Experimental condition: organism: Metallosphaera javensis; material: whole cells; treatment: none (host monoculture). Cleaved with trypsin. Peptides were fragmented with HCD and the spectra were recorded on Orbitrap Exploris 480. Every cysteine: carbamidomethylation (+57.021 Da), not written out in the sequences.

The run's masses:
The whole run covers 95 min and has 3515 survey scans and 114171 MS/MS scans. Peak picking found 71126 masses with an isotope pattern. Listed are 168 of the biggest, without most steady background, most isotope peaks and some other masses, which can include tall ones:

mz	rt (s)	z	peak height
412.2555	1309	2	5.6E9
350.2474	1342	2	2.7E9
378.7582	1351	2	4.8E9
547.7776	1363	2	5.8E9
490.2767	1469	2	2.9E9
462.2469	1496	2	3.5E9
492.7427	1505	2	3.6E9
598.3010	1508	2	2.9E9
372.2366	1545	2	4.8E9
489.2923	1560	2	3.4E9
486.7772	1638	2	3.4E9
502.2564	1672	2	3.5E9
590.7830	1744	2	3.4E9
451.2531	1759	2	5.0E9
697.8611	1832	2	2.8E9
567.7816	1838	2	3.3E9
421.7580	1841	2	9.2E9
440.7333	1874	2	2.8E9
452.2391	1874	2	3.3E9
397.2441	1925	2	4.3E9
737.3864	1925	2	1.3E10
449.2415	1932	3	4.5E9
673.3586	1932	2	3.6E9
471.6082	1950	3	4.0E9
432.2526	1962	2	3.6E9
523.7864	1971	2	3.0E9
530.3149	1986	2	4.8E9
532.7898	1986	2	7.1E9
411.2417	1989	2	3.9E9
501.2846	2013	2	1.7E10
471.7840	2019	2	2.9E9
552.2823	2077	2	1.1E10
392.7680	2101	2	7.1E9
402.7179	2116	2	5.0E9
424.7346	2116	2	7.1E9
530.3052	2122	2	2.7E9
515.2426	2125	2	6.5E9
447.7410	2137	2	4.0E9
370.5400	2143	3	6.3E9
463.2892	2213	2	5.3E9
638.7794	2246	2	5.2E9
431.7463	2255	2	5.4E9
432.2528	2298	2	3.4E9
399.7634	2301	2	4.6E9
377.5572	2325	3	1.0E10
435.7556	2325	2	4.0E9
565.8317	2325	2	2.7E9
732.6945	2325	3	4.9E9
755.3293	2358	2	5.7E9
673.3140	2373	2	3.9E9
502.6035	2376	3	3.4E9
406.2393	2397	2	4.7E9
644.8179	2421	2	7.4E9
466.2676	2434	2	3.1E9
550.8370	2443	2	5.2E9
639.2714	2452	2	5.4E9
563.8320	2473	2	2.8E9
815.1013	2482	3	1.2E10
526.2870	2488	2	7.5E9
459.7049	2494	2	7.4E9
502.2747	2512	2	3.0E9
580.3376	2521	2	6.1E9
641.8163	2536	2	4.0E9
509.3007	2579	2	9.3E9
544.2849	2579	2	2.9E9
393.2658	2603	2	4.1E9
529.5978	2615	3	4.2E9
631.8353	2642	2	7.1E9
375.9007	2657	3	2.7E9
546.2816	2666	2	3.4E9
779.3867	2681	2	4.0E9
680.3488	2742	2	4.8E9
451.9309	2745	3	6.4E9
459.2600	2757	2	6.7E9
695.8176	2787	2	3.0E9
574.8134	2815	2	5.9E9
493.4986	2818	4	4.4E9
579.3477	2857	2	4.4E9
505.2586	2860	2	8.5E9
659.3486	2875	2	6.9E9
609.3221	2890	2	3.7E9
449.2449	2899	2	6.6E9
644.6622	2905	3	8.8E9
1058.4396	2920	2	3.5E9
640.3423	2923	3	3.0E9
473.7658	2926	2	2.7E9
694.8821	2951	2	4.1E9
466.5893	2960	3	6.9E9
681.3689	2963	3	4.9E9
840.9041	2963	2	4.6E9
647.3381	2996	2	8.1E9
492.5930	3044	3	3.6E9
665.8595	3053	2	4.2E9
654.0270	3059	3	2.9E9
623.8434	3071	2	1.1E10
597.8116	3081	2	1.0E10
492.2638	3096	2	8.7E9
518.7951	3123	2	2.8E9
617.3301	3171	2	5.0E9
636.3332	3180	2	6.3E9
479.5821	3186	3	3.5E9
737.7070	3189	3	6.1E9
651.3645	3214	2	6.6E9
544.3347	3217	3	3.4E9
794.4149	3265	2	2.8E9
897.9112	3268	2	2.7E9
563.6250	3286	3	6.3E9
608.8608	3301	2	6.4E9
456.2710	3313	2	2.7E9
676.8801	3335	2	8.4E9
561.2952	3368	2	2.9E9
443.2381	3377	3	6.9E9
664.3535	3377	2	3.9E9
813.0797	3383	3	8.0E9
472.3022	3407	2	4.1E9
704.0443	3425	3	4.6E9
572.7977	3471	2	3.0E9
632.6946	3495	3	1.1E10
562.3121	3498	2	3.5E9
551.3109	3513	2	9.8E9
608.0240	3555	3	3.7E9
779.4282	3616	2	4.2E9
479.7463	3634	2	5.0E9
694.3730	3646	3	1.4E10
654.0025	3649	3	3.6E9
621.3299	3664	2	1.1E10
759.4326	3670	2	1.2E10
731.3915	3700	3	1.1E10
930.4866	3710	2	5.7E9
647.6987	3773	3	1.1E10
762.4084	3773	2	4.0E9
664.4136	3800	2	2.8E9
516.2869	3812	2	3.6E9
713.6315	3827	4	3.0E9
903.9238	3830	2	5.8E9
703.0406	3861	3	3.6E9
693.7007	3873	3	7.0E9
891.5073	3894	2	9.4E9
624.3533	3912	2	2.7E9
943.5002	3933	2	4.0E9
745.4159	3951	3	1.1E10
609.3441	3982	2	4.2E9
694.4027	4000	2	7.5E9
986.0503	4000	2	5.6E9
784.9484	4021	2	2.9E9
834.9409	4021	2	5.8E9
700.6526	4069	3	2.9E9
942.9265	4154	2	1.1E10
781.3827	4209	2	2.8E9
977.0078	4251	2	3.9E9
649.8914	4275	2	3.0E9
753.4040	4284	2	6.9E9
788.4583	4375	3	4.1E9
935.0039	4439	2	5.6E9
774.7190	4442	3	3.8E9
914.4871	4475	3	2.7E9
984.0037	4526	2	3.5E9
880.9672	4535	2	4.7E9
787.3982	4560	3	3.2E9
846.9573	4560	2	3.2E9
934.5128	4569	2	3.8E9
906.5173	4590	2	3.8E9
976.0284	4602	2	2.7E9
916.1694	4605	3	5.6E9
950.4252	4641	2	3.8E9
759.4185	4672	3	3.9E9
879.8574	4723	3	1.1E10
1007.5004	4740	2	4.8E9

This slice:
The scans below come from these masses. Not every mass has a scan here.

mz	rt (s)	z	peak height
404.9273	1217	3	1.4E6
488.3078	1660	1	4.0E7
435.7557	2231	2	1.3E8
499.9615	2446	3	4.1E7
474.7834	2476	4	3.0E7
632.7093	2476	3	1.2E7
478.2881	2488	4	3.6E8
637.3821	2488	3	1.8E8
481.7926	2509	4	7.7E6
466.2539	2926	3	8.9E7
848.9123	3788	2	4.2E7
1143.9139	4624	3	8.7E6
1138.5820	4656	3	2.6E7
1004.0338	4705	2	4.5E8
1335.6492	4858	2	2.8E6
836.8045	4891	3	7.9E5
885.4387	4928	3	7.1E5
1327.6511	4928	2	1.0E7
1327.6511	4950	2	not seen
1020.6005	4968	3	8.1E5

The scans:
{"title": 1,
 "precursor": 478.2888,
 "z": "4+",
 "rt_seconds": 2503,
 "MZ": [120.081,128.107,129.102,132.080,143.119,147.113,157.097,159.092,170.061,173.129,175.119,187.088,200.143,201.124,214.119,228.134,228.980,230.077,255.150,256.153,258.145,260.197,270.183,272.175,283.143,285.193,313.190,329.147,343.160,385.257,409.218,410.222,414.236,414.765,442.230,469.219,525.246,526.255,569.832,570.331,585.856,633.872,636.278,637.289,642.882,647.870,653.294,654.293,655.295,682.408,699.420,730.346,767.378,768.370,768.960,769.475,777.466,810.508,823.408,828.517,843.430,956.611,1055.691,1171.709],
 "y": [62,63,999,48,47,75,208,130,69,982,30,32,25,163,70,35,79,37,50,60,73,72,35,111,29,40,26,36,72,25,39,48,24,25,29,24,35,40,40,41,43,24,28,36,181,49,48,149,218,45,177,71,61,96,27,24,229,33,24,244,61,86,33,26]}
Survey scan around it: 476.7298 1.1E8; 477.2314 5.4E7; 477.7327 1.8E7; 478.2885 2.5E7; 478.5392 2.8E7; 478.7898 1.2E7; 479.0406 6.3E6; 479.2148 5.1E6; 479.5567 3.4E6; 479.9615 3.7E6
Fragment annotation:
- y1-H2O, 129.10
- y1, 147.11
- int(VG), 157.10
- a2, 173.13
- b2, 201.12
- int(GVG), 214.12
- int(IN), 228.13
- int(ND), 230.08
- b3, 258.15
- y2, 260.20
- int(GVI), 270.18
- int(KPS), 313.19
- int(NDV), 329.15
- int(IND), 343.16
- b5, 414.24
- y7 2+, 414.77
- int(VIND), 442.23
- y10 2+, 585.86
- y11-H2O 2+, 633.87
- y11 2+, 642.88
- y12 2+, 699.42
- y14-NH3 2+, 768.96
- y14 2+, 777.47
- y7-H2O, 810.51
- y7, 828.52
- y8, 956.61
- y9, 1055.69
Hits:
* TVGVGVINDVKPSK(+14.02)IEIK: likely, 65%
* TVGVGVINDVKPSKIE(+14.02)IK: long shot, 20%
Same sequence; the site is what is uncertain.

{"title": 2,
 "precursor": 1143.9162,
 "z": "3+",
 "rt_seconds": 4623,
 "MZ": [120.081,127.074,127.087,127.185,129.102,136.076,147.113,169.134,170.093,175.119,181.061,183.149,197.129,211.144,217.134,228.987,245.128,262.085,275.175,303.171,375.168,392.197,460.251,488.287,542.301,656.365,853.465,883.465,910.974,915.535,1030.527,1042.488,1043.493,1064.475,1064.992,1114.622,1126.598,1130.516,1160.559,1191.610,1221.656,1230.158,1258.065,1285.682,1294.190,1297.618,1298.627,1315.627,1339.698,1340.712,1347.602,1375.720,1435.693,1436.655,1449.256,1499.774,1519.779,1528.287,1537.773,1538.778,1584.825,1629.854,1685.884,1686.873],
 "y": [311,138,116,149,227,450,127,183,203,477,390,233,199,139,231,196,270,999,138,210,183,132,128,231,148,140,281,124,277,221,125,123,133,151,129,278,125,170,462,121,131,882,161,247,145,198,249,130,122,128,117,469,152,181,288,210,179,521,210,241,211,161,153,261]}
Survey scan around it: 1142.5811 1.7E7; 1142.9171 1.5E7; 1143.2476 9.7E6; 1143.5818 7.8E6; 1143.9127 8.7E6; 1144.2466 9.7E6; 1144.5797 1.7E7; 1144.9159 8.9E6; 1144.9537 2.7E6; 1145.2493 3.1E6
Fragment annotation: -
Hits: not identified

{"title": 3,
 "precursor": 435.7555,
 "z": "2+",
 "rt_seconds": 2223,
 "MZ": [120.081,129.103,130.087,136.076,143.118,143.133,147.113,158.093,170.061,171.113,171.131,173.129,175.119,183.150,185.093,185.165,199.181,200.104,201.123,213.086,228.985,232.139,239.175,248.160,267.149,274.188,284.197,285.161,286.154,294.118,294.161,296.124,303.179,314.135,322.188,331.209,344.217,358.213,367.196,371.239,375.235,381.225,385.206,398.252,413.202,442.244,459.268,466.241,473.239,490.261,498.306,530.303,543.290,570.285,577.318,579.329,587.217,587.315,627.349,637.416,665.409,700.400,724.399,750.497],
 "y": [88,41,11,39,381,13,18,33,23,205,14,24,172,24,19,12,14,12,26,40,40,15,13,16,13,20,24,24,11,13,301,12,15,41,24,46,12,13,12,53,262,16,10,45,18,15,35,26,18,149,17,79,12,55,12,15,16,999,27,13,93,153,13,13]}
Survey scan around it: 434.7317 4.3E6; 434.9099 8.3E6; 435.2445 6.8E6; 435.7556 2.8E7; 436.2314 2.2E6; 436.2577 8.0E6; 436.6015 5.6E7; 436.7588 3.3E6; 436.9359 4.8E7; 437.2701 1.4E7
Fragment annotation:
- a2, 143.12
- y1-NH3, 158.09
- b2, 171.11
- int(TV-CO), 173.13
- y1, 175.12
- int(PD-CO), 185.09
- int(TV), 201.12
- int(PD), 213.09
- y2, 274.19
- b3, 284.20
- y5 2+, 294.16
- int(PDT-H2O), 296.12
- int(PDT), 314.14
- y3-NH3, 358.21
- y3, 375.24
- int(PDTV), 413.20
- y4-NH3, 473.24
- y4, 490.26
- y5-NH3, 570.29
- y5, 587.32
- y6, 700.40
Hits:
* GIIPDTVR: very likely, 95%
Looks chimeric with: QRLPLGIAQVGR, charge 3, m/z 436.60; its peaks: y2 232.14, y3 331.21, b3 398.25, y4 459.27, y5 530.30, b6 665.41

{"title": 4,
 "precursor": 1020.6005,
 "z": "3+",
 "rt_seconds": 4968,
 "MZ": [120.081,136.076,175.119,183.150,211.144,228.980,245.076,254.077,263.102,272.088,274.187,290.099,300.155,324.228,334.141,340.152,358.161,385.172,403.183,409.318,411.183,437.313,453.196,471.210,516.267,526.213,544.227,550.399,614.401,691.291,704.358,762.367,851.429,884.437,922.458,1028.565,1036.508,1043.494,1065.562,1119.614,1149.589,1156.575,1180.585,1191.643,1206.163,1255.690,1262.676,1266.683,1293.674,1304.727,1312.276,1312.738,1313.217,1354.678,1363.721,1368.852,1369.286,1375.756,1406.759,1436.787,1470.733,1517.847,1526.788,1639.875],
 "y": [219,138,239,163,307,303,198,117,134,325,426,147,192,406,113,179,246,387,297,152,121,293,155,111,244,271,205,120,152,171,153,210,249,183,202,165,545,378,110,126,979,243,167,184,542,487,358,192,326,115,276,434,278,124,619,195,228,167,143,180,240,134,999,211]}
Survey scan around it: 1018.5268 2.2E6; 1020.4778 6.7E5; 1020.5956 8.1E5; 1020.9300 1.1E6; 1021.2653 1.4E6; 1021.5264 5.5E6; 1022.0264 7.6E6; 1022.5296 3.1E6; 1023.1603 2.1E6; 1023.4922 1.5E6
Fragment annotation: -
Hits: unknown

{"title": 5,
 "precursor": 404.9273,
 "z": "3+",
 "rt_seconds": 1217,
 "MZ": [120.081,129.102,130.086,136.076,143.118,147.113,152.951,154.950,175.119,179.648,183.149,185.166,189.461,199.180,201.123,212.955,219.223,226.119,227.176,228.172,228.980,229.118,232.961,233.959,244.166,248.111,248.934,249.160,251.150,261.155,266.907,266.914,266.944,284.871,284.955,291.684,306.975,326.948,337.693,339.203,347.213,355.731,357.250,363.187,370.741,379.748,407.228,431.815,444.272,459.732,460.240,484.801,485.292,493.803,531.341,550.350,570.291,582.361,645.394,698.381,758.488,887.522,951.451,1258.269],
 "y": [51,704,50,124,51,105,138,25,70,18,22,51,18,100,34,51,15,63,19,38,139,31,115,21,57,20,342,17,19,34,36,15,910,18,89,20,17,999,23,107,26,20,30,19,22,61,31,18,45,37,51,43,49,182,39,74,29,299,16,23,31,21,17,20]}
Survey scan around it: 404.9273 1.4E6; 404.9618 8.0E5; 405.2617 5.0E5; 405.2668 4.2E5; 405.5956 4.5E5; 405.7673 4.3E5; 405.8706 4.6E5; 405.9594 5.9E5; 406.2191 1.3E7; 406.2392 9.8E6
Fragment annotation:
- y1-H2O, 129.10
- y1-NH3, 130.09
- y1, 147.11
- a2, 199.18
- b2, 227.18
- y3, 261.16
- y7 2+, 379.75
- y8 2+, 444.27
- y9-H2O 2+, 484.80
- y9-NH3 2+, 485.29
- y9 2+, 493.80
- y10 2+, 550.35
- y6, 645.39
- y7, 758.49
- y8, 887.52
Hits:
* IIVEIK(+14.02)NKGGK: long shot, 25%
* IIVEIKNK(+14.02)GGK: long shot, 15%
Same sequence; the site is what is uncertain.

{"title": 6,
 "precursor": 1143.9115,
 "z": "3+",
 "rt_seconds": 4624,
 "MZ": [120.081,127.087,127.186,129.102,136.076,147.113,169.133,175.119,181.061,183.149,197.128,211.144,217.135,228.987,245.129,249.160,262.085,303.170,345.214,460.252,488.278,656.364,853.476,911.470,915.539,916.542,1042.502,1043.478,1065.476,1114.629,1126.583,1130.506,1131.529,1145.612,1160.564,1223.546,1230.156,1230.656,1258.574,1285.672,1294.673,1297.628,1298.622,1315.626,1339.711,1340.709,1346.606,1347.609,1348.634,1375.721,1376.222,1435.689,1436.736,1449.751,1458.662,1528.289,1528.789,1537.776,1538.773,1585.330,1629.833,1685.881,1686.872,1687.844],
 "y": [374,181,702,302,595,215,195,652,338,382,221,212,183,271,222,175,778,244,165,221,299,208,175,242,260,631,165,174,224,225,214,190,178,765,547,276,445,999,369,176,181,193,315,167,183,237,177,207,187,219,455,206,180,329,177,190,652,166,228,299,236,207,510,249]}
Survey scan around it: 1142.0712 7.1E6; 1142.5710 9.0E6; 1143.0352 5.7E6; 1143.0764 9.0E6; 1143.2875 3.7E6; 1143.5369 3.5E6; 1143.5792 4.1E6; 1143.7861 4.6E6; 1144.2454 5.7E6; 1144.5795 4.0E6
Fragment annotation:
- imm. F, 120.08
- imm. Y, 136.08
- y1, 175.12
- b2, 262.09
- y21 2+, 1230.16
- y21 2+ 13C, 1230.66
- y22-NH3 2+, 1285.67
- y11-H2O, 1340.71
- y23 2+, 1375.72
- y23 2+ 13C, 1376.22
- y26 2+, 1528.29
- y26 2+ 13C, 1528.79
Hits:
* NM(+15.99)IGTFYQPSLILDDLSFLDTLP(+15.99)TEELRR: long shot, 15%
* NM(+15.99)IGTFYQP(+15.99)SLILDDLSFLDTLPTEELRR: long shot, 15%
Same sequence; the site is what is uncertain.

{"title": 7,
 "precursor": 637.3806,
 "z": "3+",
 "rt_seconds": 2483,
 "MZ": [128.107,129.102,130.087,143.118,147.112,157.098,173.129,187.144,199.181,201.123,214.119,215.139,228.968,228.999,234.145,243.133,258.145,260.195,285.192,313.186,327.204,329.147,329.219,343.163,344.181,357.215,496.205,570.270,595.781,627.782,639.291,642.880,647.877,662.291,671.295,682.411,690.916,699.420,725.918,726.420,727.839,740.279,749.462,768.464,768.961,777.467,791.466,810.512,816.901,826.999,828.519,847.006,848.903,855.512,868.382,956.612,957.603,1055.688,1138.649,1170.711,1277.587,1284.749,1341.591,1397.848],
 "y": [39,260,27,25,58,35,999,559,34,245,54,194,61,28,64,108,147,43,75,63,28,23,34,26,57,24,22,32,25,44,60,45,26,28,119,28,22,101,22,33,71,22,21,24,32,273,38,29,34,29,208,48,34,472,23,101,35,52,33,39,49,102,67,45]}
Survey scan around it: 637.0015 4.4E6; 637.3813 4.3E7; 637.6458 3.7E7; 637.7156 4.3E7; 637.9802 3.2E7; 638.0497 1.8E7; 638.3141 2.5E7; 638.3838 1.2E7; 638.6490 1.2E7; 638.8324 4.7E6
Fragment annotation:
- y1-H2O, 129.10
- y1-NH3, 130.09
- y1, 147.11
- int(VG), 157.10
- a2, 173.13
- b2, 201.12
- int(GVG), 214.12
- int(IE-CO), 215.14
- int(IE), 243.13
- b3, 258.15
- y2, 260.20
- int(KPS), 313.19
- int(VIN), 327.20
- int(NDV), 329.15
- a4, 329.22
- int(IND), 343.16
- b4, 357.22
- y11 2+, 642.88
- int(PSK(+14.02)IEI), 682.41
- y12-NH3 2+, 690.92
- y12 2+, 699.42
- y14-H2O 2+, 768.46
- y14-NH3 2+, 768.96
- y14 2+, 777.47
- y7-H2O, 810.51
- y15 2+, 827.00
- y7, 828.52
- y16-NH3 2+, 847.01
- y16 2+, 855.51
- y8, 956.61
- y9, 1055.69
- y10, 1170.71
- y11, 1284.75
- y12, 1397.85
Hits:
* TVGVGVINDVKPSK(+14.02)IEIK: likely, 65%
* TVGVGVINDVKPSKIE(+14.02)IK: long shot, 20%
Same sequence; the site is what is uncertain.

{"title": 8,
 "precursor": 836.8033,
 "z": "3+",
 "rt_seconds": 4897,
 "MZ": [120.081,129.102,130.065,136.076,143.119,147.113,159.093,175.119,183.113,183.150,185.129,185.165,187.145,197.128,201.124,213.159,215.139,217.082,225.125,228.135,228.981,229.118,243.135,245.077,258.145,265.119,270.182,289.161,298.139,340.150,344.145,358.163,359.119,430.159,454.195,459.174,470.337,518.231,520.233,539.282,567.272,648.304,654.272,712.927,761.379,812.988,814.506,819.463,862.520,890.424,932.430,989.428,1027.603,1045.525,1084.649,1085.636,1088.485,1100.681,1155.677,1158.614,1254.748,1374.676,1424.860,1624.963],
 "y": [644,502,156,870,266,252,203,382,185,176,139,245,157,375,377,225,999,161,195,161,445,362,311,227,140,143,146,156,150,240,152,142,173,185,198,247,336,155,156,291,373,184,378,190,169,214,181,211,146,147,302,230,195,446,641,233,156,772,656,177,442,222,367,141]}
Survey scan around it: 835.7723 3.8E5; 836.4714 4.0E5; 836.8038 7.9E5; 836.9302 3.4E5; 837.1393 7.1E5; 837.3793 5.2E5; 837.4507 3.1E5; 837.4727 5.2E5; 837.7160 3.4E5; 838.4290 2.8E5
Fragment annotation: -
Hits: unknown

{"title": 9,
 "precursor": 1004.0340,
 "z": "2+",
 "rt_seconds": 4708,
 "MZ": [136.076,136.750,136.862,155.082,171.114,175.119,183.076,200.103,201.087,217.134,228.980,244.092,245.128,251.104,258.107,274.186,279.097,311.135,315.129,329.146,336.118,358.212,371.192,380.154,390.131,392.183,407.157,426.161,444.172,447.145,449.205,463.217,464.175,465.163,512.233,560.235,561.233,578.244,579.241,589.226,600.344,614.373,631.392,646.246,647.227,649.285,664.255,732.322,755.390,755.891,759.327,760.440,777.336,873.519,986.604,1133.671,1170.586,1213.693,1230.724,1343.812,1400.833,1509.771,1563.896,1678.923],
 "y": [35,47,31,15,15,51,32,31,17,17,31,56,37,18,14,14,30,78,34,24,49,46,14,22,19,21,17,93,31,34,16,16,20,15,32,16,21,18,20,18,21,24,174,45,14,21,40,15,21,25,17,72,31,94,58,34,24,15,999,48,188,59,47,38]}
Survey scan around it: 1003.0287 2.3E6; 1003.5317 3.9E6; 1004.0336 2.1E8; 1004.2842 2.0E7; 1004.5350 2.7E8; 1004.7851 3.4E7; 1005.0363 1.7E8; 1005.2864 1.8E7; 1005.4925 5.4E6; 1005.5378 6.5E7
Fragment annotation:
- imm. Y, 136.08
- int(GL), 171.11
- y1, 175.12
- b2-H2O, 183.08
- int(AQ), 200.10
- b2, 201.09
- int(PF-CO), 217.13
- int(QD), 244.09
- int(PF), 245.13
- int(DY-CO), 251.10
- y2, 274.19
- int(DY), 279.10
- b3-H2O, 311.14
- int(AQD), 315.13
- b3, 329.15
- int(DYG), 336.12
- int(LPF), 358.21
- int(QDY), 407.16
- b4-H2O, 426.16
- b4, 444.17
- int(DYGL), 449.21
- int(QDYG), 464.18
- b5-H2O, 589.23
- y5-NH3, 614.37
- y5, 631.39
- b6-H2O, 646.25
- b6-NH3, 647.23
- b6, 664.26
- b7-H2O, 759.33
- y6, 760.44
- b7, 777.34
- y7, 873.52
- y8, 986.60
- y9, 1133.67
- y10-NH3, 1213.69
- y10, 1230.72
- y11, 1343.81
- y12, 1400.83
- y13, 1563.90
- y14, 1678.92
Hits:
* EAQDYGLPFIIEPLFVR: near certain, 99%

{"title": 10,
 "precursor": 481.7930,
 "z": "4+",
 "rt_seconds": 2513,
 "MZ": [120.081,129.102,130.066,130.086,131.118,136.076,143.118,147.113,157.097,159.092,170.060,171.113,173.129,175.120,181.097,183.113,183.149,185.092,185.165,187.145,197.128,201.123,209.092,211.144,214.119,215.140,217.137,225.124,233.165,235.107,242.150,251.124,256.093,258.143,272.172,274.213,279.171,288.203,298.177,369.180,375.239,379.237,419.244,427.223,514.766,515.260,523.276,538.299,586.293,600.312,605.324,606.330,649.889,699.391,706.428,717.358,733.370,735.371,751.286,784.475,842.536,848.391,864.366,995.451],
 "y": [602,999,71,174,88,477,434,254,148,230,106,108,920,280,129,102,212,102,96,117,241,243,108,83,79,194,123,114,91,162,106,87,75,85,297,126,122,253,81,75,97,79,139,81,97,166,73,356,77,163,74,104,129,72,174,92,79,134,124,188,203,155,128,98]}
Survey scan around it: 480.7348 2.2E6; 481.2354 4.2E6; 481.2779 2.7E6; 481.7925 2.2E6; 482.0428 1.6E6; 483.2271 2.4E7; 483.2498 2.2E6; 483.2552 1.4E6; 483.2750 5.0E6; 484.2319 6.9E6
Fragment annotation: -
Hits: no confident match

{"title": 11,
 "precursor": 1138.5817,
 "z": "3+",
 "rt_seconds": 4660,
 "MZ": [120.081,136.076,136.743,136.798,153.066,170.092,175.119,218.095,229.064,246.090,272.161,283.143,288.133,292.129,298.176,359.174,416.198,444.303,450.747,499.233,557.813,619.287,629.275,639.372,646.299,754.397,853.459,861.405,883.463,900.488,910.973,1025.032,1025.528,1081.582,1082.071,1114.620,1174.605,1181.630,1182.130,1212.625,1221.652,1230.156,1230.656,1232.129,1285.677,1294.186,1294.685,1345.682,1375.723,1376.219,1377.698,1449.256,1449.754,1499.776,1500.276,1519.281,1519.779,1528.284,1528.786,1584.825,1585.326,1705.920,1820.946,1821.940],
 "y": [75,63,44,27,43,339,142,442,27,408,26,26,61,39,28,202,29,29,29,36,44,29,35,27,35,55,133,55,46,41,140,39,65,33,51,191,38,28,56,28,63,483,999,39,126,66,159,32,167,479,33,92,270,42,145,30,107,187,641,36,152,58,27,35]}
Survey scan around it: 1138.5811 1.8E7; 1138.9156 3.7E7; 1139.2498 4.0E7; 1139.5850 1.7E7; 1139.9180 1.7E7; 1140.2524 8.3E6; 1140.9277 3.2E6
Fragment annotation: -
Hits: unidentified

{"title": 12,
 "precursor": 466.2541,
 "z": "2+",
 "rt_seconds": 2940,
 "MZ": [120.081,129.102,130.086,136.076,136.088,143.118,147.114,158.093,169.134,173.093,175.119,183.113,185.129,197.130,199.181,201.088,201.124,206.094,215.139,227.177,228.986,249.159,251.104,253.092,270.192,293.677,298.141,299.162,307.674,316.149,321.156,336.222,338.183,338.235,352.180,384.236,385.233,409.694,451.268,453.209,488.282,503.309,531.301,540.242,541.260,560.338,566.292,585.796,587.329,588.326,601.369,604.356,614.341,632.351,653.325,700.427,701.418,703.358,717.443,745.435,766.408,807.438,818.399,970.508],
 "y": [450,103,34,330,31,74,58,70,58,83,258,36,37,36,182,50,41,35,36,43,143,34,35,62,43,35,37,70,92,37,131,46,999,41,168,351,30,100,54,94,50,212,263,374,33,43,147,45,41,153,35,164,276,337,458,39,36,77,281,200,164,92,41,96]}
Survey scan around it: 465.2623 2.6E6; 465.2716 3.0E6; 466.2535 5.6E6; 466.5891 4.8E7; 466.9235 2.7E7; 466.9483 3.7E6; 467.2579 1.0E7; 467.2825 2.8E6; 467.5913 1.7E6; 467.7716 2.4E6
Fragment annotation: -
Hits: none found

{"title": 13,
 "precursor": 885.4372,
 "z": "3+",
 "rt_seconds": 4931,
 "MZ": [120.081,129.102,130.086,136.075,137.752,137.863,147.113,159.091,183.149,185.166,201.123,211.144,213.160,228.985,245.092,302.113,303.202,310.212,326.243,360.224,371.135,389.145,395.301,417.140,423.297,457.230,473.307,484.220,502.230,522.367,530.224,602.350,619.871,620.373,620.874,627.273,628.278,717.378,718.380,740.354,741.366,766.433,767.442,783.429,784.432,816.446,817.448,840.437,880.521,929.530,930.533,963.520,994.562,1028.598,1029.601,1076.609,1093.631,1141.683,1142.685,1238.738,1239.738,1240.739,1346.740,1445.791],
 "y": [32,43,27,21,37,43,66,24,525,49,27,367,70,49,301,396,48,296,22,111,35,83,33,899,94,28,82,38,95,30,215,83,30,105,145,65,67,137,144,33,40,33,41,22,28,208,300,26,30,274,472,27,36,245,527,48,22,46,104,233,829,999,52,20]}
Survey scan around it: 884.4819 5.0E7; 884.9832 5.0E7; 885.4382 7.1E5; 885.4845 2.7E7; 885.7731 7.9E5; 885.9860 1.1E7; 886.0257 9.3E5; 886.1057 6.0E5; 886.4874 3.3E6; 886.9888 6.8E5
Fragment annotation:
- imm. F, 120.08
- imm. W, 159.09
- y6-NH3, 718.38
- y8, 963.52
- y9, 1076.61
Hits:
* DSGWIMAFASSPQEALDLTLQAFR: toss-up, 55%
* DSWGIMAFASSPQEALDLTLQAFR: long shot, 5%
These differ by one swap of neighbours.

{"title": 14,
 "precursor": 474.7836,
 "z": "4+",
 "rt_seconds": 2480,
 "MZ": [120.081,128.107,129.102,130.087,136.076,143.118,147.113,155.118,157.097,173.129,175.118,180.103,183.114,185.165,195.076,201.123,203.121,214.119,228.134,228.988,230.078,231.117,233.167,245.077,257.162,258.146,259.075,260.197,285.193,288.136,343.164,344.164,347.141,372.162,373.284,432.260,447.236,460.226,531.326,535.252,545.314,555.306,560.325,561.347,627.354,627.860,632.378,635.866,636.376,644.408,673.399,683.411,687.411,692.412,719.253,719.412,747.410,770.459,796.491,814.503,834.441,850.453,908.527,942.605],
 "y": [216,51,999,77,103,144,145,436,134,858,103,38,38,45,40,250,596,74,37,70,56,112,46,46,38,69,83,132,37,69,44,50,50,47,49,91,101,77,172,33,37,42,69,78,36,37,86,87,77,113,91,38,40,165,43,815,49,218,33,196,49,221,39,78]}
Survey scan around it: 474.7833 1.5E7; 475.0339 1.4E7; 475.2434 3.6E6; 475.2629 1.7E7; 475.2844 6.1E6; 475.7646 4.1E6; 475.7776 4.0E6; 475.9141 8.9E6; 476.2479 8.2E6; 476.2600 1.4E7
Fragment annotation:
- y1-H2O, 129.10
- y1-NH3, 130.09
- y1, 147.11
- a2, 173.13
- b2-H2O, 183.11
- b2, 201.12
- int(GVG), 214.12
- b3, 258.15
- y2, 260.20
- int(IND), 343.16
- y11-NH3 2+, 627.35
- y11-NH3 2+ 13C, 627.86
- y11 2+, 635.87
- y12-H2O 2+, 683.41
- y12 2+, 692.41
- y14 2+, 770.46
- y7-H2O, 796.49
- y7, 814.50
- y8, 942.61
Hits:
* TVGVGVINDVKPSKIEIK: near certain, 99%

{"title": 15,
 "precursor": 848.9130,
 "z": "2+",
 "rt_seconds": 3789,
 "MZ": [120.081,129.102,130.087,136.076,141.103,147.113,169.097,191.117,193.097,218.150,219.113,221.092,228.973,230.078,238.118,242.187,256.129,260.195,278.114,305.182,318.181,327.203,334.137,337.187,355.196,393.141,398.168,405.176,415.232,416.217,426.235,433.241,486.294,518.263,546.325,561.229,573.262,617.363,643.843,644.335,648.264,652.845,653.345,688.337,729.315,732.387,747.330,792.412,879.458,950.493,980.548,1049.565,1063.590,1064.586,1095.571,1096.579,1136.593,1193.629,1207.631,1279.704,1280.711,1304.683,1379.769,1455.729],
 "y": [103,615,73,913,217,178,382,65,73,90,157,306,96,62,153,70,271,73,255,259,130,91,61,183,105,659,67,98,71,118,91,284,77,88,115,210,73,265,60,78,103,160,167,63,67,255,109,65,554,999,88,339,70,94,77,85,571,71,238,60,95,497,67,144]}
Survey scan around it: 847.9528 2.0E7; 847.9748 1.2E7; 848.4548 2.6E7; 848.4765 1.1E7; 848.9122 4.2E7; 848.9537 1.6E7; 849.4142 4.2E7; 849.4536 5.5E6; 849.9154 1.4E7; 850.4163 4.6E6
Fragment annotation:
- imm. F, 120.08
- y1-H2O, 129.10
- y1-NH3, 130.09
- imm. Y, 136.08
- int(PA-CO), 141.10
- y1, 147.11
- int(PA), 169.10
- int(AF-CO), 191.12
- a2, 193.10
- y2, 218.15
- int(AF), 219.11
- b2, 221.09
- int(GGD), 230.08
- int(PAS-H2O), 238.12
- int(PAS), 256.13
- b3, 278.11
- y3, 305.18
- int(VAF), 318.18
- int(AFD), 334.14
- int(PASV), 355.20
- b4, 393.14
- int(AFDA), 405.18
- y4-H2O, 415.23
- y4-NH3, 416.22
- int(PASVA), 426.24
- y4, 433.24
- y5, 546.33
- b6, 561.23
- y6, 617.36
- y13-H2O 2+, 643.84
- y13-NH3 2+, 644.34
- b7, 648.26
- y13 2+, 652.85
- y13 2+ 13C, 653.35
- b8-H2O, 729.32
- y7, 732.39
- b8, 747.33
- y8, 879.46
- y9, 950.49
- y10, 1049.57
- y11, 1136.59
- y12, 1207.63
- y13, 1304.68
Hits:
* YGGDPASVAFDAIQSAK: near certain, 99%

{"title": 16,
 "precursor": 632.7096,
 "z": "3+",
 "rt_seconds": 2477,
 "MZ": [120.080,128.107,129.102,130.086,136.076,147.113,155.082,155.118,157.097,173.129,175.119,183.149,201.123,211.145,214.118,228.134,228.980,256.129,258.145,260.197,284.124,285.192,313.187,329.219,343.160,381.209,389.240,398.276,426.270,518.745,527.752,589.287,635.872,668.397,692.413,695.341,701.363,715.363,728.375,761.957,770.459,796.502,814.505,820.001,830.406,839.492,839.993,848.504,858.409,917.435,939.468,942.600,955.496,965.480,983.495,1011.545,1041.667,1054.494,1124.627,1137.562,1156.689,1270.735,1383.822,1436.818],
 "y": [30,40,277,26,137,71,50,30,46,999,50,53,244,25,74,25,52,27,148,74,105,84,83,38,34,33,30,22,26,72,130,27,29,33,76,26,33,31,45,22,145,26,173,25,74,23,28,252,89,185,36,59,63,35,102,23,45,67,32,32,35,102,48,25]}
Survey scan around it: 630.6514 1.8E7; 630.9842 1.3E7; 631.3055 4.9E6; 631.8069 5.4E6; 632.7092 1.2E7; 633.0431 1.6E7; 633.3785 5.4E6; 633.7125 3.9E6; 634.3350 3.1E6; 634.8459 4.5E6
The same neutral mass as scan 14, in a different charge state and at about the same time. Recurring here: that scan's b3, y1, y2, y7, y8, y11 2+, y12 2+ and y14 2+.
Fragment annotation:
- y1-H2O, 129.10
- y1-NH3, 130.09
- y1, 147.11
- int(VG), 157.10
- a2, 173.13
- b2, 201.12
- int(GVG), 214.12
- int(IN), 228.13
- b3, 258.15
- y2, 260.20
- int(KPS), 313.19
- int(SKI), 329.22
- int(IND), 343.16
- y3, 389.24
- int(PSKI), 426.27
- y11 2+, 635.87
- int(PSKIEI), 668.40
- y12 2+, 692.41
- y14 2+, 770.46
- y7, 814.51
- y16-H2O 2+, 839.49
- y16-NH3 2+, 839.99
- y16 2+, 848.50
- y8, 942.60
- y9, 1041.67
- y10, 1156.69
- y11, 1270.74
- y12, 1383.82
Hits:
* TVGVGVINDVKPSKIEIK: near certain, 99%

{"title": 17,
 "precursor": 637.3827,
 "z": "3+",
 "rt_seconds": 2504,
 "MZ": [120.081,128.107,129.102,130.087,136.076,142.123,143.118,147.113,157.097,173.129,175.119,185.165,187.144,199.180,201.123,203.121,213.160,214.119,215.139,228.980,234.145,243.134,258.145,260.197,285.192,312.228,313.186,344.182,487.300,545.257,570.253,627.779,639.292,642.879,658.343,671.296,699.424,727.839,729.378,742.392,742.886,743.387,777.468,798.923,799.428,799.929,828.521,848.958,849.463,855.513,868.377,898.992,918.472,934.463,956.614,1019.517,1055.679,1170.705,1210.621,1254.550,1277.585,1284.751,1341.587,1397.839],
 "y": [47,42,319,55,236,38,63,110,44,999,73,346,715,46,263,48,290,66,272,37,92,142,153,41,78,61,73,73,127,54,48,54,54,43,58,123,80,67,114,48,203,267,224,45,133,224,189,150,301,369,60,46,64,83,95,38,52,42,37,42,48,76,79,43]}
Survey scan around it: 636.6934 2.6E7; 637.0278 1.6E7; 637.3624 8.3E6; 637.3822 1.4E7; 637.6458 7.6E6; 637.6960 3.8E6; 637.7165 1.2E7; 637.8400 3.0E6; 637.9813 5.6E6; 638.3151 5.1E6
Compared with scan 16, the neutral mass is about 14.02 Da heavier. The peaks in common include that scan's b2, b3, y1 and y2. Moved by the same mass: scan 16's y7 to 828.52, y8 to 956.61, y9 to 1055.68, y10 to 1170.71, y11 to 1284.75.
Fragment annotation:
- y1-H2O, 129.10
- y1-NH3, 130.09
- y1, 147.11
- a2, 173.13
- b2, 201.12
- int(GVG), 214.12
- b3, 258.15
- y2, 260.20
- int(KPS), 313.19
- y11 2+, 642.88
- y12 2+, 699.42
- y14 2+, 777.47
- y7, 828.52
- y16 2+, 855.51
- y8, 956.61
- y9, 1055.68
- y10, 1170.71
- y11, 1284.75
- y12, 1397.84
Hits:
* TVGVGVINDVKPSK(+14.02)IEIK: likely, 65%
* TVGVGVINDVKPSKIE(+14.02)IK: long shot, 20%
Same sequence; the site is what is uncertain.

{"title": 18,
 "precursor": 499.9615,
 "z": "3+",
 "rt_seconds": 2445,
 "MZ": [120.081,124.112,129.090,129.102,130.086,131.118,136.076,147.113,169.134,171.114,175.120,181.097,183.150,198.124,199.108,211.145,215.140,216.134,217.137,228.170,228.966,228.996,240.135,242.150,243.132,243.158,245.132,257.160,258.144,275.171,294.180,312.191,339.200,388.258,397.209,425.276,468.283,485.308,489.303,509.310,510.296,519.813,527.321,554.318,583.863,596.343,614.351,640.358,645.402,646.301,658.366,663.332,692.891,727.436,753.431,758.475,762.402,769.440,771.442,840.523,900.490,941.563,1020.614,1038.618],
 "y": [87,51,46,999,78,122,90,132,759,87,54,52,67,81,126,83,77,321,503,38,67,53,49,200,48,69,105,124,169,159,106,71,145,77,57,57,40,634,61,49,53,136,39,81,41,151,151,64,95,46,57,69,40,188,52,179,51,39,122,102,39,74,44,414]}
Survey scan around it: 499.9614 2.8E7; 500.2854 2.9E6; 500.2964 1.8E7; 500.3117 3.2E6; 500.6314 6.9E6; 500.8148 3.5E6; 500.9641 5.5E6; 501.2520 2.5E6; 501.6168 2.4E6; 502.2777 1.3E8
Fragment annotation:
- y1-H2O, 129.10
- y1-NH3, 130.09
- y1, 147.11
- int(PT-CO), 171.11
- int(PT-H2O), 181.10
- int(PL-CO), 183.15
- int(SK-H2O), 198.12
- int(PT), 199.11
- int(PL), 211.15
- int(TL), 215.14
- int(SK), 216.13
- a2, 217.14
- int(LQ), 242.15
- int(LE), 243.13
- y4 2+, 243.16
- b2, 245.13
- y2-H2O, 257.16
- y2-NH3, 258.14
- y2, 275.17
- int(PTL-H2O), 294.18
- int(PTL), 312.19
- int(PLQ), 339.20
- y3, 388.26
- int(PTLL), 425.28
- y4-NH3, 468.28
- y4, 485.31
- y9 2+, 519.81
- int(PTLLE), 554.32
- y10 2+, 583.86
- y5-H2O, 596.34
- y5, 614.35
- b6, 658.37
- y12 2+, 692.89
- y6, 727.44
- b7-H2O, 753.43
- b7, 771.44
- y7, 840.52
- y8, 941.56
- y9-H2O, 1020.61
- y9, 1038.62
Hits:
* LMSKPTLLEPLQK: near certain, 99%

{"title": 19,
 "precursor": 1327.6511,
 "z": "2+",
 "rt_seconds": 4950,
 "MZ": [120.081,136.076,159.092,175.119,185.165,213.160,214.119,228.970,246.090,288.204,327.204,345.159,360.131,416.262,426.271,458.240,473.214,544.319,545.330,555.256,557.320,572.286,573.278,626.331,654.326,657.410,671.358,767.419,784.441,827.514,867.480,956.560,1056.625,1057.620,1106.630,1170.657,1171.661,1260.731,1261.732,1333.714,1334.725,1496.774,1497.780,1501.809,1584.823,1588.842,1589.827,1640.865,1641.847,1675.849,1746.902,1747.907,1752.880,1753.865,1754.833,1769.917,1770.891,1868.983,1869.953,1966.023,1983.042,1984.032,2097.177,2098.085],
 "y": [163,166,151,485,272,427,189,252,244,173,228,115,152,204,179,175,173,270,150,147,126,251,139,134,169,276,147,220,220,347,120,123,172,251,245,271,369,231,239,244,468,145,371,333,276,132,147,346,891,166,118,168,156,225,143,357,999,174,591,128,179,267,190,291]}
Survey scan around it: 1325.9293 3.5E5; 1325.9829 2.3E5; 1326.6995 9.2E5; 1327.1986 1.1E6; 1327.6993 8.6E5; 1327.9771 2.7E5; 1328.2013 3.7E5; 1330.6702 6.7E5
Fragment annotation:
- imm. F, 120.08
- imm. W, 159.09
- y1, 175.12
- y13, 1501.81
- y14, 1588.84
- y15, 1675.85
- y16, 1746.90
- y16 13C, 1747.91
Hits:
* DSGWIMAFASSPQEALDLTLQAFR: toss-up, 60%

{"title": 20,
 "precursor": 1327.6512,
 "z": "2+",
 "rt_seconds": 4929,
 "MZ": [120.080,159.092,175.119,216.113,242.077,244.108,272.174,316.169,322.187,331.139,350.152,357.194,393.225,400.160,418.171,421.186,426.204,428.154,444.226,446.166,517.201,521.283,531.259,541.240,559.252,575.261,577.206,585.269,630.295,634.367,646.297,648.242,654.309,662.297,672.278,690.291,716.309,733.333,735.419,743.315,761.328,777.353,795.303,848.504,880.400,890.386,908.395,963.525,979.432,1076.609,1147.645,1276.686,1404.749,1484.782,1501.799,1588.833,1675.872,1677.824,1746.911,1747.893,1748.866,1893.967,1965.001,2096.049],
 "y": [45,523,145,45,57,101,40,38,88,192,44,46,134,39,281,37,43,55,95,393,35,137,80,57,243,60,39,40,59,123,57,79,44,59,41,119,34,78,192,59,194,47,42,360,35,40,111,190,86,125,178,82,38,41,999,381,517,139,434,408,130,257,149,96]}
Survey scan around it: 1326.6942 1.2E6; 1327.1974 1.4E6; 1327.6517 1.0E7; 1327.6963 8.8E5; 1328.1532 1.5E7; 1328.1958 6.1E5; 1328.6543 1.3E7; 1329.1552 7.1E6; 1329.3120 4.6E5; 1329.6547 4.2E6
Fragment annotation:
- imm. F, 120.08
- imm. W, 159.09
- y1, 175.12
- int(GW-CO), 216.11
- b3-H2O, 242.08
- int(GW), 244.11
- int(IMA), 316.17
- y2, 322.19
- int(SGW), 331.14
- int(MAF), 350.15
- int(GWI), 357.19
- y3, 393.23
- a4, 418.17
- b4-H2O, 428.15
- int(SGWI), 444.23
- b4, 446.17
- y4, 521.28
- a5, 531.26
- b5-H2O, 541.24
- b5, 559.25
- y5, 634.37
- int(PQEALD), 654.31
- a6, 662.30
- b6-H2O, 672.28
- b6, 690.29
- a7, 733.33
- y6, 735.42
- b7-H2O, 743.32
- b7, 761.33
- y7, 848.50
- a8, 880.40
- b8-H2O, 890.39
- b8, 908.40
- y8, 963.53
- b9, 979.43
- y9, 1076.61
- y10, 1147.65
- y11, 1276.69
- y12, 1404.75
- y13-NH3, 1484.78
- y13, 1501.80
- y14, 1588.83
- y15, 1675.87
- y16, 1746.91
- y17, 1893.97
- y18, 1965.00
- y19, 2096.05
Hits:
* DSGWIMAFASSPQEALDLTLQAFR: near certain, 99%

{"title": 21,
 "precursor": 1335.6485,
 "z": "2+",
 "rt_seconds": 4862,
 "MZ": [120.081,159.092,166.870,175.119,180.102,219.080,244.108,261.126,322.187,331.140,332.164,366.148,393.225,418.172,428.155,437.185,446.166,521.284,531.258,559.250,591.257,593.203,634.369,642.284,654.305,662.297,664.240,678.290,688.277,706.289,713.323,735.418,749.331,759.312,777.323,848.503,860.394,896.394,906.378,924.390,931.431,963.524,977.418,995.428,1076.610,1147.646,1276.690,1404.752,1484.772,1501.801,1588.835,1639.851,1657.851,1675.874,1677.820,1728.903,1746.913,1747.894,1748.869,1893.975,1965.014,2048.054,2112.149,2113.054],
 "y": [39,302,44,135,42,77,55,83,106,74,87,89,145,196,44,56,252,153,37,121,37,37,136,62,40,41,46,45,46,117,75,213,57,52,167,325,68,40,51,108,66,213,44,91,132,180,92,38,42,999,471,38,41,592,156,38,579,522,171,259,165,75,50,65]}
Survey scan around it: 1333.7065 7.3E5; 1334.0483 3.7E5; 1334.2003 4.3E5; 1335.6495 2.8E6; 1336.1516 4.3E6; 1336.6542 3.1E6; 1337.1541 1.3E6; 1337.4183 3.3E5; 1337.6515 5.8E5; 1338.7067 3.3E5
Compared with scan 20, the neutral mass is about 15.99 Da heavier. Recurring here: scan 20's y11, y12, y13, y14, y15, y16, y17 and y18. Shifted by that mass: that scan's b6 to 706.29, b7 to 777.32, b8 to 924.39, b9 to 995.43.
Fragment annotation:
- imm. F, 120.08
- imm. W, 159.09
- y1, 175.12
- int(M(+15.99)A), 219.08
- int(GW), 244.11
- int(IM(+15.99)), 261.13
- y2, 322.19
- int(SGW), 331.14
- int(IM(+15.99)A), 332.16
- int(M(+15.99)AF), 366.15
- y3, 393.23
- a4, 418.17
- b4-H2O, 428.16
- int(M(+15.99)AFA), 437.19
- b4, 446.17
- y4, 521.28
- a5, 531.26
- b5, 559.25
- y5, 634.37
- b6-CH4SO, 642.28
- int(PQEALD), 654.31
- a6, 678.29
- b6-H2O, 688.28
- b6, 706.29
- b7-CH4SO, 713.32
- y6, 735.42
- a7, 749.33
- b7-H2O, 759.31
- b7, 777.32
- y7, 848.50
- b8-CH4SO, 860.39
- a8, 896.39
- b8-H2O, 906.38
- b8, 924.39
- b9-CH4SO, 931.43
- y8, 963.52
- b9-H2O, 977.42
- b9, 995.43
- y9, 1076.61
- y10, 1147.65
- y11, 1276.69
- y12, 1404.75
- y13-NH3, 1484.77
- y13, 1501.80
- y14, 1588.84
- y15-H2O, 1657.85
- y15, 1675.87
- y16-H2O, 1728.90
- y16, 1746.91
- y17, 1893.98
- y18, 1965.01
- y19-CH4SO, 2048.05
Hits:
* DSGWIM(+15.99)AFASSPQEALDLTLQAFR: near certain, 99%

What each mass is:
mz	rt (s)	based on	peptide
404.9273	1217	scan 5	IIVEIK(+14.02)NKGGK (only a guess)
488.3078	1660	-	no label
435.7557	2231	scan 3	GIIPDTVR
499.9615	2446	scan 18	LMSKPTLLEPLQK
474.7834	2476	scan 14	TVGVGVINDVKPSKIEIK
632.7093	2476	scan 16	TVGVGVINDVKPSKIEIK
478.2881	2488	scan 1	TVGVGVINDVKPSK(+14.02)IEIK (site uncertain)
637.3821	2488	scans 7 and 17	TVGVGVINDVKPSK(+14.02)IEIK (site uncertain)
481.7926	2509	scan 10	no label
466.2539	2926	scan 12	no label
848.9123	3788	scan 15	YGGDPASVAFDAIQSAK
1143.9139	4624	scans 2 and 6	NM(+15.99)IGTFYQPSLILDDLSFLDTLP(+15.99)TEELRR (only a guess)
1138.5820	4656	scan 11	no label
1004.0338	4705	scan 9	EAQDYGLPFIIEPLFVR
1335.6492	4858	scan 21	DSGWIM(+15.99)AFASSPQEALDLTLQAFR
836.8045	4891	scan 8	no label
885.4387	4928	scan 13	DSGWIMAFASSPQEALDLTLQAFR (uncertain)
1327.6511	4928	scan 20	DSGWIMAFASSPQEALDLTLQAFR
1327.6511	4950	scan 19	DSGWIMAFASSPQEALDLTLQAFR (uncertain)
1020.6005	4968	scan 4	no label